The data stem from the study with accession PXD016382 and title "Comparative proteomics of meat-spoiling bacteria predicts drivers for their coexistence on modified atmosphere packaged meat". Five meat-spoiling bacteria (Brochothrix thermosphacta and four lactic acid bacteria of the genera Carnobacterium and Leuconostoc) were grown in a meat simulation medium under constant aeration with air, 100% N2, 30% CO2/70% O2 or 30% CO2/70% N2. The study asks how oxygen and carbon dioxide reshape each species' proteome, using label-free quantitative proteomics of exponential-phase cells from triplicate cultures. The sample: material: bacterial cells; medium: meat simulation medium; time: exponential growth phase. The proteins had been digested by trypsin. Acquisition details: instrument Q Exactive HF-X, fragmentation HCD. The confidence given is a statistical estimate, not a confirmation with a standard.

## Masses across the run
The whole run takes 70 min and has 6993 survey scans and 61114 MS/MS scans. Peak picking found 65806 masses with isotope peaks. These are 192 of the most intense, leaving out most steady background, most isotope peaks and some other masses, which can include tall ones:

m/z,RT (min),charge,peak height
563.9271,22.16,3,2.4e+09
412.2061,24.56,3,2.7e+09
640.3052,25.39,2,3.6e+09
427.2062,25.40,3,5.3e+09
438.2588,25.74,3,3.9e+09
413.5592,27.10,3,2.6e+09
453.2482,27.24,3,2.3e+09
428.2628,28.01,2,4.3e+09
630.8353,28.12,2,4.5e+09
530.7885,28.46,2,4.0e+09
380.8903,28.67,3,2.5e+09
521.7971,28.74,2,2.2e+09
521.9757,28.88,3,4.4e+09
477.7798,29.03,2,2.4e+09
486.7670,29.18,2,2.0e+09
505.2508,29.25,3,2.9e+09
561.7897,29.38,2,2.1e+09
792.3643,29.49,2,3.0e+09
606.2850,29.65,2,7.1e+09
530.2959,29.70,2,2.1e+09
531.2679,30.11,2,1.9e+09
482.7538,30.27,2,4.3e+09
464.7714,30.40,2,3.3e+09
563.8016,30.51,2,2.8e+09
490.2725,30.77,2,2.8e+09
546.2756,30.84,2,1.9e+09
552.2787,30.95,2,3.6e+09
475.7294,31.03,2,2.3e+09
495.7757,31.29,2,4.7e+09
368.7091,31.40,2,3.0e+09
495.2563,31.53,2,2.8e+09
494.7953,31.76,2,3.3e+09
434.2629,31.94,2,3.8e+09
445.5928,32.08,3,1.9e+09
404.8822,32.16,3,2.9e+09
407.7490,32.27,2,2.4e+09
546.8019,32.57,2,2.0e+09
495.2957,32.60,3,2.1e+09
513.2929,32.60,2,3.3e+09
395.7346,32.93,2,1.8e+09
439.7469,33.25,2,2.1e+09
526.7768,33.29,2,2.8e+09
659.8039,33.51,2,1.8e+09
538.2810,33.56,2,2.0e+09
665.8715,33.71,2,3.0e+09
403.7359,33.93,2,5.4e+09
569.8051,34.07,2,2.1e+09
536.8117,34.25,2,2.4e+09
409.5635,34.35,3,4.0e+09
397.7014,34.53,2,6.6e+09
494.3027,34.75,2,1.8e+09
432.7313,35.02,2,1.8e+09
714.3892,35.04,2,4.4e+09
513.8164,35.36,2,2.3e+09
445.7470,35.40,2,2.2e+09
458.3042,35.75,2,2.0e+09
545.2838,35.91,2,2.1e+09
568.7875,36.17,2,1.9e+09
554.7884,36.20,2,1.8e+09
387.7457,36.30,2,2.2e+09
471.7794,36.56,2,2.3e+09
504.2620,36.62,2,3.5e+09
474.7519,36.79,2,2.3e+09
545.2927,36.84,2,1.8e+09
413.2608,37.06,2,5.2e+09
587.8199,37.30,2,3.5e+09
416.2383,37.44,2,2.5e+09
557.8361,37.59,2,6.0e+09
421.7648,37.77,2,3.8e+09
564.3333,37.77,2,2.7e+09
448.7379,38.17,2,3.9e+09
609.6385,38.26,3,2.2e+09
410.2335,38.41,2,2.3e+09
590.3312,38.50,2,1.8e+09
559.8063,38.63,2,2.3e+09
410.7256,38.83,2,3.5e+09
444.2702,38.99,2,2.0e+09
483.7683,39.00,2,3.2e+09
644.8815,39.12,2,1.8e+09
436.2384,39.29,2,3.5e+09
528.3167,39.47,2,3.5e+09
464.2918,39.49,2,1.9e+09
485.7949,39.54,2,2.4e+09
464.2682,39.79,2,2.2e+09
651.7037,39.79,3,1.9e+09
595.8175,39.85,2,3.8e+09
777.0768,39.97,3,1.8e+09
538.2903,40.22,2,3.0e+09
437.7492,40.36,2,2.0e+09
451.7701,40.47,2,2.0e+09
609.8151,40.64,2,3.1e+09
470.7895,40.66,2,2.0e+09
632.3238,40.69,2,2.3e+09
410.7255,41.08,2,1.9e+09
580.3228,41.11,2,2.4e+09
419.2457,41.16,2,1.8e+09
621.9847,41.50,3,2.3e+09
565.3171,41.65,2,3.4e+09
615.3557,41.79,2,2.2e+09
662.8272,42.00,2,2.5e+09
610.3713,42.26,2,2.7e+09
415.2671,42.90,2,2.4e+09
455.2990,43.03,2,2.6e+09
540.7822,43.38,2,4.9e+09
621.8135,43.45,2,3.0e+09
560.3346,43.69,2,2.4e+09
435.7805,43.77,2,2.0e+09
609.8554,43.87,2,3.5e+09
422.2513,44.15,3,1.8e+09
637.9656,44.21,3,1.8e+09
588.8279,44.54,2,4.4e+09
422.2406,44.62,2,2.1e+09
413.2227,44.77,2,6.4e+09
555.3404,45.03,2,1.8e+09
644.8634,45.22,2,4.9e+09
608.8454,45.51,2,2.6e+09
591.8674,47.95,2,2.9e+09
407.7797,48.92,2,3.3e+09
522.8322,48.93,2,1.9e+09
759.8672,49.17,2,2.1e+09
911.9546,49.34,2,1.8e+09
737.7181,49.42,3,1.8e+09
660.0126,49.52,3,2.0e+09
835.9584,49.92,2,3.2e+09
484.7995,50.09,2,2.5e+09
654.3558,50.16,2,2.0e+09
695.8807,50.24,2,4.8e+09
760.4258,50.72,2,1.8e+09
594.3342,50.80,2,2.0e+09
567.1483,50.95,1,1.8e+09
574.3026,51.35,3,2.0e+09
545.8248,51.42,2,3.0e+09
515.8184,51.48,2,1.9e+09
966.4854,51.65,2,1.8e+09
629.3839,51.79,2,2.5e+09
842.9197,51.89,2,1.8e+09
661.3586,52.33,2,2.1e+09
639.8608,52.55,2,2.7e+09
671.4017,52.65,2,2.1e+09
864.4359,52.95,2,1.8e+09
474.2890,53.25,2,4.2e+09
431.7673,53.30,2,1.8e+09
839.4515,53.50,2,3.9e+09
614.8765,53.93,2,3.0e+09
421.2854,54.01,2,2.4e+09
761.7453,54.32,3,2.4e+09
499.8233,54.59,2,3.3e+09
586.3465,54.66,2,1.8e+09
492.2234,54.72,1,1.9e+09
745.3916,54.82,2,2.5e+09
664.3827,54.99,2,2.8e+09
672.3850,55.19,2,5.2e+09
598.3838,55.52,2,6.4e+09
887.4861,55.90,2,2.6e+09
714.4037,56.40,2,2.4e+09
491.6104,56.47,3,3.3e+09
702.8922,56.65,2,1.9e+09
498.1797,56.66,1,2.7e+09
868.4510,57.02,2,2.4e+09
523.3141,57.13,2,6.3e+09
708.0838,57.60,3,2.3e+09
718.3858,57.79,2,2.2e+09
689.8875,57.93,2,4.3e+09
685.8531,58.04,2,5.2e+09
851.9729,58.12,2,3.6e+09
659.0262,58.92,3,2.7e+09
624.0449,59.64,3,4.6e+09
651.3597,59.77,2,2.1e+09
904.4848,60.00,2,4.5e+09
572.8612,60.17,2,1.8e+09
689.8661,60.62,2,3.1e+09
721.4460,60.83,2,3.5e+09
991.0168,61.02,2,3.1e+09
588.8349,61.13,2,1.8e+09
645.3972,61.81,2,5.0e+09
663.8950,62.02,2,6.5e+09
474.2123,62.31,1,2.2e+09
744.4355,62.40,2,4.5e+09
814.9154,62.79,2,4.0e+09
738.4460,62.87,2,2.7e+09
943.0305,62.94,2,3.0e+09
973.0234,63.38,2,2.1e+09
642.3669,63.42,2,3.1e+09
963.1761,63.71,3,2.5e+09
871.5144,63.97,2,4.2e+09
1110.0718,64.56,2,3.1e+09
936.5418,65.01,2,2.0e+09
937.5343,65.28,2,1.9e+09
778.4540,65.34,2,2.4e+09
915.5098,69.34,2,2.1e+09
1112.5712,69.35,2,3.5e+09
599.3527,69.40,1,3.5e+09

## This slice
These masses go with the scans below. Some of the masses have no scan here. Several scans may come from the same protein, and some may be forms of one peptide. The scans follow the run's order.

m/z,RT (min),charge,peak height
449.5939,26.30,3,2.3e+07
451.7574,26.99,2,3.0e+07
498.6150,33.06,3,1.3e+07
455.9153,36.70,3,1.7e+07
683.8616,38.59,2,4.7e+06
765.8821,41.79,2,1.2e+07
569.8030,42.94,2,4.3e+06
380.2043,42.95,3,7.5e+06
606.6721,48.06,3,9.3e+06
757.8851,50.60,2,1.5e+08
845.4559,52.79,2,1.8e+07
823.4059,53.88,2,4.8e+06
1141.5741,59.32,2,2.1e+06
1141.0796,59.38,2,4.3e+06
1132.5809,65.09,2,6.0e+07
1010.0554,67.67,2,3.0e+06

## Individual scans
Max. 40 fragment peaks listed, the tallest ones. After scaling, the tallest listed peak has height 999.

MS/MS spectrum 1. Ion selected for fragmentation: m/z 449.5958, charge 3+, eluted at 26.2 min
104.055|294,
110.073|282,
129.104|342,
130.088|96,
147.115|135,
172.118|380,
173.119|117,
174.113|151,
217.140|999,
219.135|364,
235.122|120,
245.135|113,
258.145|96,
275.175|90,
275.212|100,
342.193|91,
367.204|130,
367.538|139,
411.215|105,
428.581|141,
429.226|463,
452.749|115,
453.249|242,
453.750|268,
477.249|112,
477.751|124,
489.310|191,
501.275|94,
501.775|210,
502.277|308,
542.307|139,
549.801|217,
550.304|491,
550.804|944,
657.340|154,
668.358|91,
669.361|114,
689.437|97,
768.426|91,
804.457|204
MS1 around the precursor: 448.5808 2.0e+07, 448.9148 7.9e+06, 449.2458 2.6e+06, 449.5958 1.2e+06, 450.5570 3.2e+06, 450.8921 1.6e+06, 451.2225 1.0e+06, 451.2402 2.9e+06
Hits: {"RGQSIDTVDVKK selected as M+1": "99%"}
From: Heme ABC transporter ATP-binding protein (CKN69_12510, A0A2R8A253)
Fragment annotation: 147.115 is y1; 275.212 is y2; 489.310 is y4; 804.457 is y7; 342.193 is b3; 429.226 is b4; 542.307 is b5; 657.340 is b6; 129.104 is y1-H2O; 130.088 is y1-NH3; 411.215 is b4-H2O

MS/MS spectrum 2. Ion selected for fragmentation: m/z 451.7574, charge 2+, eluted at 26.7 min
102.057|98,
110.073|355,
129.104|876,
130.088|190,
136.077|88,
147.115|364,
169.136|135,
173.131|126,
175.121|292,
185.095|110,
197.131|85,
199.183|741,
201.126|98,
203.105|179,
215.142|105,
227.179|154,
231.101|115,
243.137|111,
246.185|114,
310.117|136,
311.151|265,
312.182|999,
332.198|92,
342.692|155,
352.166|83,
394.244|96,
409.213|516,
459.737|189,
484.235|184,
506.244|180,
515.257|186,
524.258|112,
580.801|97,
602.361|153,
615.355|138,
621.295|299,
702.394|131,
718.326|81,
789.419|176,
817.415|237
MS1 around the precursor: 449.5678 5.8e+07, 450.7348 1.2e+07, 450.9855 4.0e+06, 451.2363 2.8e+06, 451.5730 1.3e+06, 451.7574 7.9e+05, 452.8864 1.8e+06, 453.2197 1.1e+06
Hits: {"ISSPSVANK": "99%"}
From: Heme ABC transporter ATP-binding protein (CKN69_12510, A0A2R8A253)
Fragment annotation: 147.115 is y1; 332.198 is y3; 615.355 is y6; 702.394 is y7; 789.419 is y8; 201.126 is b2; 129.104 is y1-H2O; 130.088 is y1-NH3; 342.692 is y7-H2O(2+); 173.131 is a2

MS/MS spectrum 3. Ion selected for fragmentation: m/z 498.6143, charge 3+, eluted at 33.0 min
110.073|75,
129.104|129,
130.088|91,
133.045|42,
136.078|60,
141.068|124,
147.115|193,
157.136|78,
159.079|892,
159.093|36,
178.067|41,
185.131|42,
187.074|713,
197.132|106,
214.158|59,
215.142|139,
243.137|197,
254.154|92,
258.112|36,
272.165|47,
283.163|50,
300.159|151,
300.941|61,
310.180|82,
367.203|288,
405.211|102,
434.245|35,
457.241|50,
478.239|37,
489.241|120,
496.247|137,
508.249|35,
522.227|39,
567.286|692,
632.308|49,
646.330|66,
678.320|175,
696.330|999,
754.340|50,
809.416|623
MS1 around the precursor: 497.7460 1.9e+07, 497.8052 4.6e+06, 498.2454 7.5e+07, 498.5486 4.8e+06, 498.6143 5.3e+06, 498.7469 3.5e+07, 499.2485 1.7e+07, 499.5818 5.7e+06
Hits: unknown

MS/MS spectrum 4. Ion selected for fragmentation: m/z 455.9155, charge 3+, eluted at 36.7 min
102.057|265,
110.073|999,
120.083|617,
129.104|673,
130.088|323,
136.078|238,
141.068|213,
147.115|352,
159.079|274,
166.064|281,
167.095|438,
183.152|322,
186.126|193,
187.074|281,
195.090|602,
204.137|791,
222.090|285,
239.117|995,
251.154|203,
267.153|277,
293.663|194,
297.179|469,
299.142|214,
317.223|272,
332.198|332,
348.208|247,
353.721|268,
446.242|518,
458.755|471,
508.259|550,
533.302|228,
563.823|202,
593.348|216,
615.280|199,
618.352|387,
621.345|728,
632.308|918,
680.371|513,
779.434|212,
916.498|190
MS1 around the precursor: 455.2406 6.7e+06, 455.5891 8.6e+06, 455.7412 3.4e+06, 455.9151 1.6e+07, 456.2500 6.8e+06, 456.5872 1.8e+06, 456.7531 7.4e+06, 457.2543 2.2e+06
Hits: {"GEIHALLGENGAGK": "99%"}
From: Heme ABC transporter ATP-binding protein (CKN69_12510, A0A2R8A253)
Fragment annotation: 147.115 is y1; 204.137 is y2; 332.198 is y4; 446.242 is y5; 632.308 is y7; 187.074 is b2; 508.259 is b5; 621.345 is b6; 129.104 is y1-H2O; 130.088 is y1-NH3; 186.126 is y2-H2O; 615.280 is y7-NH3; 159.079 is a2; 593.348 is a6; 102.057 is E immonium; 110.073 is H immonium

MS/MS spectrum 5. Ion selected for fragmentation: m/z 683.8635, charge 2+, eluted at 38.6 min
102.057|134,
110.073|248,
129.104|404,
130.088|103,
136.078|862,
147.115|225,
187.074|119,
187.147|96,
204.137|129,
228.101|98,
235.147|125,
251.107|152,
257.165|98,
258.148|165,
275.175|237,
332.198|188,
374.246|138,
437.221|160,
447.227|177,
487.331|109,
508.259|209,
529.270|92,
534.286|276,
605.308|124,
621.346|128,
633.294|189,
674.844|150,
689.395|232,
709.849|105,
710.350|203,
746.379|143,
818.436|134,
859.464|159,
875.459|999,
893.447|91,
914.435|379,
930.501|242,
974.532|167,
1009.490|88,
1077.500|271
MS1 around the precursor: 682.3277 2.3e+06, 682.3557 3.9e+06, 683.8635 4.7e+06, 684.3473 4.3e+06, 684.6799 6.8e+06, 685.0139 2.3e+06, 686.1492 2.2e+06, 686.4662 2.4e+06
Against scan 4, this peptide measures about 0.99 Da heavier. Shared peaks include that scan's b2, b5, b6, y1, y2 and y4. Moved by the same mass: scan 4's y5 to 447.227, y7 to 633.294.
Hits: {"GEIHALLGEN(+0.98)GAGK": "99%"}
From: Heme ABC transporter ATP-binding protein (CKN69_12510, A0A2R8A253)
Fragment annotation: 147.115 is y1; 204.137 is y2; 275.175 is y3; 332.198 is y4; 447.227 is y5; 633.294 is y7; 746.379 is y8; 859.464 is y9; 930.501 is y10; 534.286 is y11(2+); 187.074 is b2; 437.221 is b4; 508.259 is b5; 621.346 is b6; 129.104 is y1-H2O; 130.088 is y1-NH3; 257.165 is y3-H2O; 258.148 is y3-NH3; 102.057 is E immonium; 110.073 is H immonium

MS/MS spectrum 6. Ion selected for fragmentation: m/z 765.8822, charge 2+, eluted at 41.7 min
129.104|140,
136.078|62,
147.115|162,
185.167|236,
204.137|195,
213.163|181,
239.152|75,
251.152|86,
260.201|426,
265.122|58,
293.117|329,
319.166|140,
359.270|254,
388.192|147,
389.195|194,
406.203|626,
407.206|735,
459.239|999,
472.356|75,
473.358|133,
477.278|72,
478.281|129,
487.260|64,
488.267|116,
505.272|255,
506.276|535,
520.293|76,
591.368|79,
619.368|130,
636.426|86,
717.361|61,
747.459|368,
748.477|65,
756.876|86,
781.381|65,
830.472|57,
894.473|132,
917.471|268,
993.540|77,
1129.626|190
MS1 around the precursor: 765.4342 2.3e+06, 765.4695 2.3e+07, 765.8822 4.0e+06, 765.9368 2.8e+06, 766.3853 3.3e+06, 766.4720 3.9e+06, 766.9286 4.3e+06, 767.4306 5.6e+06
Hits: {"TGTDYVIEM(+15.99)SGITK": "90%"}
From: Heme ABC transporter ATP-binding protein (CKN69_12510, A0A2R8A253)
Fragment annotation: 147.115 is y1; 781.381 is y7; 894.473 is y8; 993.540 is y9; 488.267 is y5-NH3; 756.876 is parent-H2O(2+); 136.078 is Y immonium

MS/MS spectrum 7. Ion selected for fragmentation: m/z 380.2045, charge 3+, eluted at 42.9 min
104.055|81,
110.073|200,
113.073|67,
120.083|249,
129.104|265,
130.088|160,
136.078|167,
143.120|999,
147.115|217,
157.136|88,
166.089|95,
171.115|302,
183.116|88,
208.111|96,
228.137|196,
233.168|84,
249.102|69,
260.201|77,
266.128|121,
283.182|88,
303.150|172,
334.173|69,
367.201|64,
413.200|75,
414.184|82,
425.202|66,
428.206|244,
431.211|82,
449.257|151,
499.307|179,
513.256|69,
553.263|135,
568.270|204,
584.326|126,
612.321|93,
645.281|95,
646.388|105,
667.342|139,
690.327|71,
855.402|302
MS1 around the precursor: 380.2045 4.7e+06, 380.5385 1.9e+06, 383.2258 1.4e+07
Hits: {"LGIGMVHQHF": "99%"}
From: Heme ABC transporter ATP-binding protein (CKN69_12510, A0A2R8A253)
Fragment annotation: 166.089 is y1; 303.150 is y2; 431.211 is y3; 568.270 is y4; 667.342 is y5; 334.173 is y5(2+); 855.402 is y7; 428.206 is y7(2+); 513.256 is y9(2+); 171.115 is b2; 413.200 is y3-H2O; 414.184 is y3-NH3; 143.120 is a2; 228.137 is GIG internal; 266.128 is HQ internal; 425.202 is GMVH internal; 104.055 is M immonium; 110.073 is H immonium; 120.083 is F immonium

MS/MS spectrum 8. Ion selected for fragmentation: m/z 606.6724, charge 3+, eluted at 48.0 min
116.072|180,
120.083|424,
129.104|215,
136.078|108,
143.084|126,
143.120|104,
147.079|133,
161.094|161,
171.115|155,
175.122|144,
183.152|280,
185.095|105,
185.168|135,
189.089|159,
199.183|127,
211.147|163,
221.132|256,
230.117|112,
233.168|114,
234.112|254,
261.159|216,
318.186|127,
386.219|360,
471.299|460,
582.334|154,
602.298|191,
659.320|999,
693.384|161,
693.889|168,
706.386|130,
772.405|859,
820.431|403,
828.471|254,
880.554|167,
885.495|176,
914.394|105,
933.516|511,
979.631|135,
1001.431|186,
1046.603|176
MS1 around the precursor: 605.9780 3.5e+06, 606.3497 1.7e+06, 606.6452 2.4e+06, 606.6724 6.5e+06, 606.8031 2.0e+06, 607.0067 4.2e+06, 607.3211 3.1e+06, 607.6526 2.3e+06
Hits: {"KFTVTENIILGSEPNR": "99%"}
From: Heme ABC transporter ATP-binding protein (CKN69_12510, A0A2R8A253)
Fragment annotation: 175.122 is y1; 386.219 is y3; 602.298 is y5; 659.320 is y6; 772.405 is y7; 885.495 is y8; 706.386 is b6; 820.431 is b7; 933.516 is b8; 1046.603 is b9; 143.120 is LG-CO internal; 171.115 is LG internal; 120.083 is F immonium

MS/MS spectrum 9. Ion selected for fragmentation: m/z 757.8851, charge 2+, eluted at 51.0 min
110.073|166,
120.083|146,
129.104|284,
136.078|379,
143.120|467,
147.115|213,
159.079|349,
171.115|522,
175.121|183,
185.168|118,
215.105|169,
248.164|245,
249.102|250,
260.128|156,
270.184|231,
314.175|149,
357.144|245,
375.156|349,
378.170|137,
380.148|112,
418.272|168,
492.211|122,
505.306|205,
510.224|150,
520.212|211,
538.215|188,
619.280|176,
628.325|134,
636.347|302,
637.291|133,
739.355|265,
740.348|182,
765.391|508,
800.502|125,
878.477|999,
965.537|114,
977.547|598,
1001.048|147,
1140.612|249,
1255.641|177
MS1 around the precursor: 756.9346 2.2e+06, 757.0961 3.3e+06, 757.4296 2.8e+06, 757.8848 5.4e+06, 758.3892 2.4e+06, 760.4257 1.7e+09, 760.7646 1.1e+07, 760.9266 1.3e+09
Compared with scan 6, this peptide measures about 15.99 Da lighter. Recurring here: that scan's y1. Moved by the same mass: scan 6's y7 to 765.391, y8 to 878.477, y9 to 977.547.
Hits: {"TGTDYVIEMSGITK": "99%"}
From: Heme ABC transporter ATP-binding protein (CKN69_12510, A0A2R8A253)
Fragment annotation: 147.115 is y1; 248.164 is y2; 418.272 is y4; 505.306 is y5; 636.347 is y6; 765.391 is y7; 878.477 is y8; 977.547 is y9; 1140.612 is y10; 1255.641 is y11; 628.325 is y11(2+); 159.079 is b2; 260.128 is b3; 375.156 is b4; 637.291 is b6; 129.104 is y1-H2O; 357.144 is b4-H2O; 520.212 is b5-H2O; 619.280 is b6-H2O; 143.120 is GI-CO internal; 171.115 is GI internal; 378.170 is DYV internal; 380.148 is TDY internal; 136.078 is Y immonium

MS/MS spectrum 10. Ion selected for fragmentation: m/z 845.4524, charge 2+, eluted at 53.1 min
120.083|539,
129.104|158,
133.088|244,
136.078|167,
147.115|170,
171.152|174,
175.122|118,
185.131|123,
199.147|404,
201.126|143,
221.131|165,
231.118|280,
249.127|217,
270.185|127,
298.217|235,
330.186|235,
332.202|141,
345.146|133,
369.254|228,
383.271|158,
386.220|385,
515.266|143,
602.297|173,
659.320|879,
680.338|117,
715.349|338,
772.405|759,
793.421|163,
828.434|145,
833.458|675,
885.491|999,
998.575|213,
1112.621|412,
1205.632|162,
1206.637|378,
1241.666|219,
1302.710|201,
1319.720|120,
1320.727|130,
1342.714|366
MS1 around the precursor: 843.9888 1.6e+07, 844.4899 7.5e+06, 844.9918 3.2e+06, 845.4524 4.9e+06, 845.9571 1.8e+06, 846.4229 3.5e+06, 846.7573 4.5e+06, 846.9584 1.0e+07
Relative to scan 8, this peptide measures about 128.11 Da lighter. Recurring here: scan 8's y1, y3, y5, y6, y7 and y8.
Hits: {"FTVTENIILGSEPNR": "99%"}
From: Heme ABC transporter ATP-binding protein (CKN69_12510, A0A2R8A253)
Fragment annotation: 175.122 is y1; 386.220 is y3; 515.266 is y4; 602.297 is y5; 659.320 is y6; 772.405 is y7; 885.491 is y8; 998.575 is y9; 1112.621 is y10; 1241.666 is y11; 1342.714 is y12; 249.127 is b2; 231.118 is b2-H2O; 330.186 is b3-H2O; 221.131 is a2; 201.126 is TV internal; 345.146 is TEN internal; 120.083 is F immonium

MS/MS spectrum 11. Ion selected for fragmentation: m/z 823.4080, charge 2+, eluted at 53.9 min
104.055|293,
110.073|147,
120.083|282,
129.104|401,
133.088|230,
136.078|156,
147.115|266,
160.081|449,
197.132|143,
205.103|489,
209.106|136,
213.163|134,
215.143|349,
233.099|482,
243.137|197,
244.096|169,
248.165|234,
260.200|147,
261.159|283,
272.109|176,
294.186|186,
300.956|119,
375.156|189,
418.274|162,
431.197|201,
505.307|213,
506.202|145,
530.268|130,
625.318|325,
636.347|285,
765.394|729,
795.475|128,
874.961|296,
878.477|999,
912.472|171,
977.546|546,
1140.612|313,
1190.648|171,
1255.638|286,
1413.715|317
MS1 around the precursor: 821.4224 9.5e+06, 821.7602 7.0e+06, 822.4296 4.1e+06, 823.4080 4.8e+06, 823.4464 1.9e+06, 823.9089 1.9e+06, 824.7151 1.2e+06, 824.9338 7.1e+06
Against scan 9, the neutral mass is about 131.05 Da heavier. The peaks in common include that scan's y4, y5, y6, y7, y8, y9, y10 and y11. Moved by the same mass: that scan's b4 to 506.202 (b5 here).
Hits: {"MTGTDYVIEMSGITK": "99%"}
From: Heme ABC transporter ATP-binding protein (CKN69_12510, A0A2R8A253)
Fragment annotation: 147.115 is y1; 248.165 is y2; 418.274 is y4; 505.307 is y5; 636.347 is y6; 765.394 is y7; 878.477 is y8; 977.546 is y9; 1140.612 is y10; 1255.638 is y11; 1413.715 is y13; 233.099 is b2; 506.202 is b5; 129.104 is y1-H2O; 272.109 is b3-H2O; 205.103 is a2; 197.132 is IT-H2O internal; 213.163 is VI internal; 215.143 is IT internal; 243.137 is IE internal; 375.156 is TGTD internal; 104.055 is M immonium; 136.078 is Y immonium

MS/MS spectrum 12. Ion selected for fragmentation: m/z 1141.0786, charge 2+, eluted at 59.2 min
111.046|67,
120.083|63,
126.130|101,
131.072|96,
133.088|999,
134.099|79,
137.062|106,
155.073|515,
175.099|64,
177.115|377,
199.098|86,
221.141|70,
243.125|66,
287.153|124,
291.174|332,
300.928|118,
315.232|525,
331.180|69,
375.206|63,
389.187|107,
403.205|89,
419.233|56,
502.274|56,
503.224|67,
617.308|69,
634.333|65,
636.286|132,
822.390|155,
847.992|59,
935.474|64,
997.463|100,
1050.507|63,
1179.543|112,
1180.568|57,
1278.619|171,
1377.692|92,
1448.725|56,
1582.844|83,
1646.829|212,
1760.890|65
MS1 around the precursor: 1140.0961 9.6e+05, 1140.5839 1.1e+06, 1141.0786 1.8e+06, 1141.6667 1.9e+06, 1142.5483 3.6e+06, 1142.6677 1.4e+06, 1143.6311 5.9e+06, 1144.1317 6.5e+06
Hits: {"YGLSVNPTAVVEDISVGM(+15.99)EQR selected as M+1": "90%"}
From: Heme ABC transporter ATP-binding protein (CKN69_12510, A0A2R8A253)
Fragment annotation: 636.286 is y5; 822.390 is y7; 935.474 is y8; 1050.507 is y9; 1179.543 is y10; 1278.619 is y11; 1377.692 is y12; 1448.725 is y13; 1646.829 is y15; 634.333 is b6; 403.205 is b4-H2O; 502.274 is b5-H2O; 617.308 is b6-NH3

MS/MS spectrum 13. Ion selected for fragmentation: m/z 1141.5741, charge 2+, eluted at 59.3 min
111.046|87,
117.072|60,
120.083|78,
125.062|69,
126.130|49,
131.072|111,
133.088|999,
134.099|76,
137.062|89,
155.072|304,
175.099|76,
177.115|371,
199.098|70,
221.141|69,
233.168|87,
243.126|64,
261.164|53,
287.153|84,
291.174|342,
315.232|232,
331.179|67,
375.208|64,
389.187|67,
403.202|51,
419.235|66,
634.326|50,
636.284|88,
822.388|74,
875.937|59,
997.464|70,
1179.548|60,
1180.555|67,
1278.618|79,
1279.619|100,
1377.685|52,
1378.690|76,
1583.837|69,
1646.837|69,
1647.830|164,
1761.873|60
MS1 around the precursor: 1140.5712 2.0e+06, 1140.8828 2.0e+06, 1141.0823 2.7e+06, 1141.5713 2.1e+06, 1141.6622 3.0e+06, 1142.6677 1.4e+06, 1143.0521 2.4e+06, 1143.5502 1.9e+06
Hits: {"YGLSVN(+0.98)PTAVVEDISVGM(+15.99)EQR selected as M+1": "35%", "YGLSVDPTAVVEDISVGM(+15.99)EQR selected as M+1": "30%", "YGLSVNPTAVVEDISVGM(+15.99)EQR selected as M+2": "25%"}
From: Heme ABC transporter ATP-binding protein (CKN69_12510, A0A2R8A253), if the peptide is right
Fragment annotation under the best match: 636.284 is y5; 822.388 is y7; 1179.548 is y10; 1278.618 is y11; 1377.685 is y12; 1646.837 is y15; 403.202 is b4-H2O; 1180.555 is y10 iso1; 1279.619 is y11 iso1; 1378.690 is y12 iso1; 1647.830 is y15 iso1

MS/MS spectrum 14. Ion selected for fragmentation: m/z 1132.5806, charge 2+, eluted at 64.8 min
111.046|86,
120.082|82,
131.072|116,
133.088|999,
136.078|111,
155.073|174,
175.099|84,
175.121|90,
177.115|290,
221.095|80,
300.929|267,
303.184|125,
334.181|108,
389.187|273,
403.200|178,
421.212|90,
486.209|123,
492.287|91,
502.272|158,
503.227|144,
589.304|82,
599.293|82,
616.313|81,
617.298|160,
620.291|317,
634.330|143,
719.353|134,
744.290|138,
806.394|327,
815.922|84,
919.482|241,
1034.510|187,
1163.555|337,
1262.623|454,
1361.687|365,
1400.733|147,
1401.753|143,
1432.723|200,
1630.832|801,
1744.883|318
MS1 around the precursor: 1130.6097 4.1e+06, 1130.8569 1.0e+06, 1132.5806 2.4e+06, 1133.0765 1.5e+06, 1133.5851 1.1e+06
Hits: {"YGLSVNPTAVVEDISVGMEQR": "99%"}
From: Heme ABC transporter ATP-binding protein (CKN69_12510, A0A2R8A253)
Fragment annotation: 175.121 is y1; 303.184 is y2; 620.291 is y5; 719.353 is y6; 806.394 is y7; 919.482 is y8; 1034.510 is y9; 1163.555 is y10; 1262.623 is y11; 1361.687 is y12; 1432.723 is y13; 1630.832 is y15; 815.922 is y15(2+); 1744.883 is y16; 221.095 is b2; 334.181 is b3; 421.212 is b4; 634.330 is b6; 403.200 is b4-H2O; 502.272 is b5-H2O; 616.313 is b6-H2O; 617.298 is b6-NH3; 136.078 is Y immonium

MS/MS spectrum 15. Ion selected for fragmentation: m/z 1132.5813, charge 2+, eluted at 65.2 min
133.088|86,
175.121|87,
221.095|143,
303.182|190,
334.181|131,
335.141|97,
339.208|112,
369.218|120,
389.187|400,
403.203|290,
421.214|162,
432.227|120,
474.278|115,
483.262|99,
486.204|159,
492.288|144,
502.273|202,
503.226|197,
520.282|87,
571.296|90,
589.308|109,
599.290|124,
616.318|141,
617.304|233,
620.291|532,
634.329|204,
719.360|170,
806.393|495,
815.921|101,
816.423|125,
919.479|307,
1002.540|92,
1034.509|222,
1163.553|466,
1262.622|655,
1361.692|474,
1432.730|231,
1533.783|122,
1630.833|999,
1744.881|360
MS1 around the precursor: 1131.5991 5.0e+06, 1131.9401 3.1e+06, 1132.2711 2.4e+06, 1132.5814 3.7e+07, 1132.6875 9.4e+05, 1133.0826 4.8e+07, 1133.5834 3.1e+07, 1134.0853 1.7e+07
The same precursor as scan 14 and at about the same time. Recurring here: that scan's y9, y10, y11, y12, y13, y15, y15(2+) and y16.
Hits: {"YGLSVNPTAVVEDISVGMEQR": "99%"}
From: Heme ABC transporter ATP-binding protein (CKN69_12510, A0A2R8A253)
Fragment annotation: 175.121 is y1; 303.182 is y2; 432.227 is y3; 620.291 is y5; 719.360 is y6; 806.393 is y7; 919.479 is y8; 1034.509 is y9; 1163.553 is y10; 1262.622 is y11; 1361.692 is y12; 1432.730 is y13; 1533.783 is y14; 1630.833 is y15; 815.921 is y15(2+); 1744.881 is y16; 221.095 is b2; 334.181 is b3; 421.214 is b4; 520.282 is b5; 634.329 is b6; 1002.540 is b10; 403.203 is b4-H2O; 502.273 is b5-H2O; 616.318 is b6-H2O; 617.304 is b6-NH3; 492.288 is a5; 369.218 is PTAV internal; 816.423 is y15(2+) iso1

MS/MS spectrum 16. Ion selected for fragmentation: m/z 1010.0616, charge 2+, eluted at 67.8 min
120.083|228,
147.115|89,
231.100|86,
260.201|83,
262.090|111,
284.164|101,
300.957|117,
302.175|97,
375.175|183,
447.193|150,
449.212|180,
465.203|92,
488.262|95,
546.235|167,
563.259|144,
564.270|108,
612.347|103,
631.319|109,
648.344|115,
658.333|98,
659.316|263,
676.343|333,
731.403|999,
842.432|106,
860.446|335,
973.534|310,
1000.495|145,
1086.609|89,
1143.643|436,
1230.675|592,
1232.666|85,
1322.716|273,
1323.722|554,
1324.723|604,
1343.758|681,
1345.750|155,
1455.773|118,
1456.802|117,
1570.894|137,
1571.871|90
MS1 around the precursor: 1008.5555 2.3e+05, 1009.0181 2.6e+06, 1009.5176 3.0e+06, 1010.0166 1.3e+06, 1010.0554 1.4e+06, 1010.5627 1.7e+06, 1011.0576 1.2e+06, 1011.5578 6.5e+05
Hits: {"STLM(+15.99)NILSGLLEPTSGEIK": "90%"}
From: Heme ABC transporter ATP-binding protein (CKN69_12510, A0A2R8A253)
Fragment annotation: 147.115 is y1; 260.201 is y2; 731.403 is y7; 860.446 is y8; 973.534 is y9; 1086.609 is y10; 1143.643 is y11; 1230.675 is y12; 1343.758 is y13; 1570.894 is y15; 302.175 is b3; 449.212 is b4; 563.259 is b5; 676.343 is b6; 842.432 is y8-H2O; 284.164 is b3-H2O; 546.235 is b5-NH3; 612.347 is b6-CH4SO; 658.333 is b6-H2O; 659.316 is b6-NH3; 648.344 is a6; 262.090 is M(+15.99)N internal; 375.175 is LM(+15.99)N internal; 488.262 is LM(+15.99)NI internal

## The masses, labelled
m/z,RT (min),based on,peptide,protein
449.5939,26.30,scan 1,RGQSIDTVDVKK selected as M+1,Heme ABC transporter ATP-binding protein (A0A2R8A253)
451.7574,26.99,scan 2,ISSPSVANK,Heme ABC transporter ATP-binding protein (A0A2R8A253)
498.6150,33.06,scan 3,no label,-
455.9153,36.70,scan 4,GEIHALLGENGAGK,Heme ABC transporter ATP-binding protein (A0A2R8A253)
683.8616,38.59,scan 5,GEIHALLGEN(+0.98)GAGK,Heme ABC transporter ATP-binding protein (A0A2R8A253)
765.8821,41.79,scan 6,TGTDYVIEM(+15.99)SGITK,Heme ABC transporter ATP-binding protein (A0A2R8A253)
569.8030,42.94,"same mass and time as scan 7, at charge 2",LGIGMVHQHF,Heme ABC transporter ATP-binding protein (A0A2R8A253)
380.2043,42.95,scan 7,LGIGMVHQHF,Heme ABC transporter ATP-binding protein (A0A2R8A253)
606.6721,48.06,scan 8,KFTVTENIILGSEPNR,Heme ABC transporter ATP-binding protein (A0A2R8A253)
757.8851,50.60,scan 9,TGTDYVIEMSGITK,Heme ABC transporter ATP-binding protein (A0A2R8A253)
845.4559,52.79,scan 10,FTVTENIILGSEPNR,Heme ABC transporter ATP-binding protein (A0A2R8A253)
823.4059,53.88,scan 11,MTGTDYVIEMSGITK,Heme ABC transporter ATP-binding protein (A0A2R8A253)
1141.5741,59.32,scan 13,YGLSVN(+0.98)PTAVVEDISVGM(+15.99)EQR selected as M+1 (only a guess),"Heme ABC transporter ATP-binding protein (A0A2R8A253), if the peptide is right"
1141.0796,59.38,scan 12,YGLSVNPTAVVEDISVGM(+15.99)EQR selected as M+1,Heme ABC transporter ATP-binding protein (A0A2R8A253)
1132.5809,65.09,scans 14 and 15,YGLSVNPTAVVEDISVGMEQR,Heme ABC transporter ATP-binding protein (A0A2R8A253)
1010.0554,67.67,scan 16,STLM(+15.99)NILSGLLEPTSGEIK,Heme ABC transporter ATP-binding protein (A0A2R8A253)

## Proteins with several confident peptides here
- Scans 1, 2, 4, 5, 6, 7, 8, 9, 10, 11, 12, 14, 15 and 16: 10 peptides of Heme ABC transporter ATP-binding protein (CKN69_12510, A0A2R8A253). These scans cover residues 1-15, 33-65, 73-91, 96-111, 131-151 and 218-229 of its 529 residues. Scan 13 may belong here too.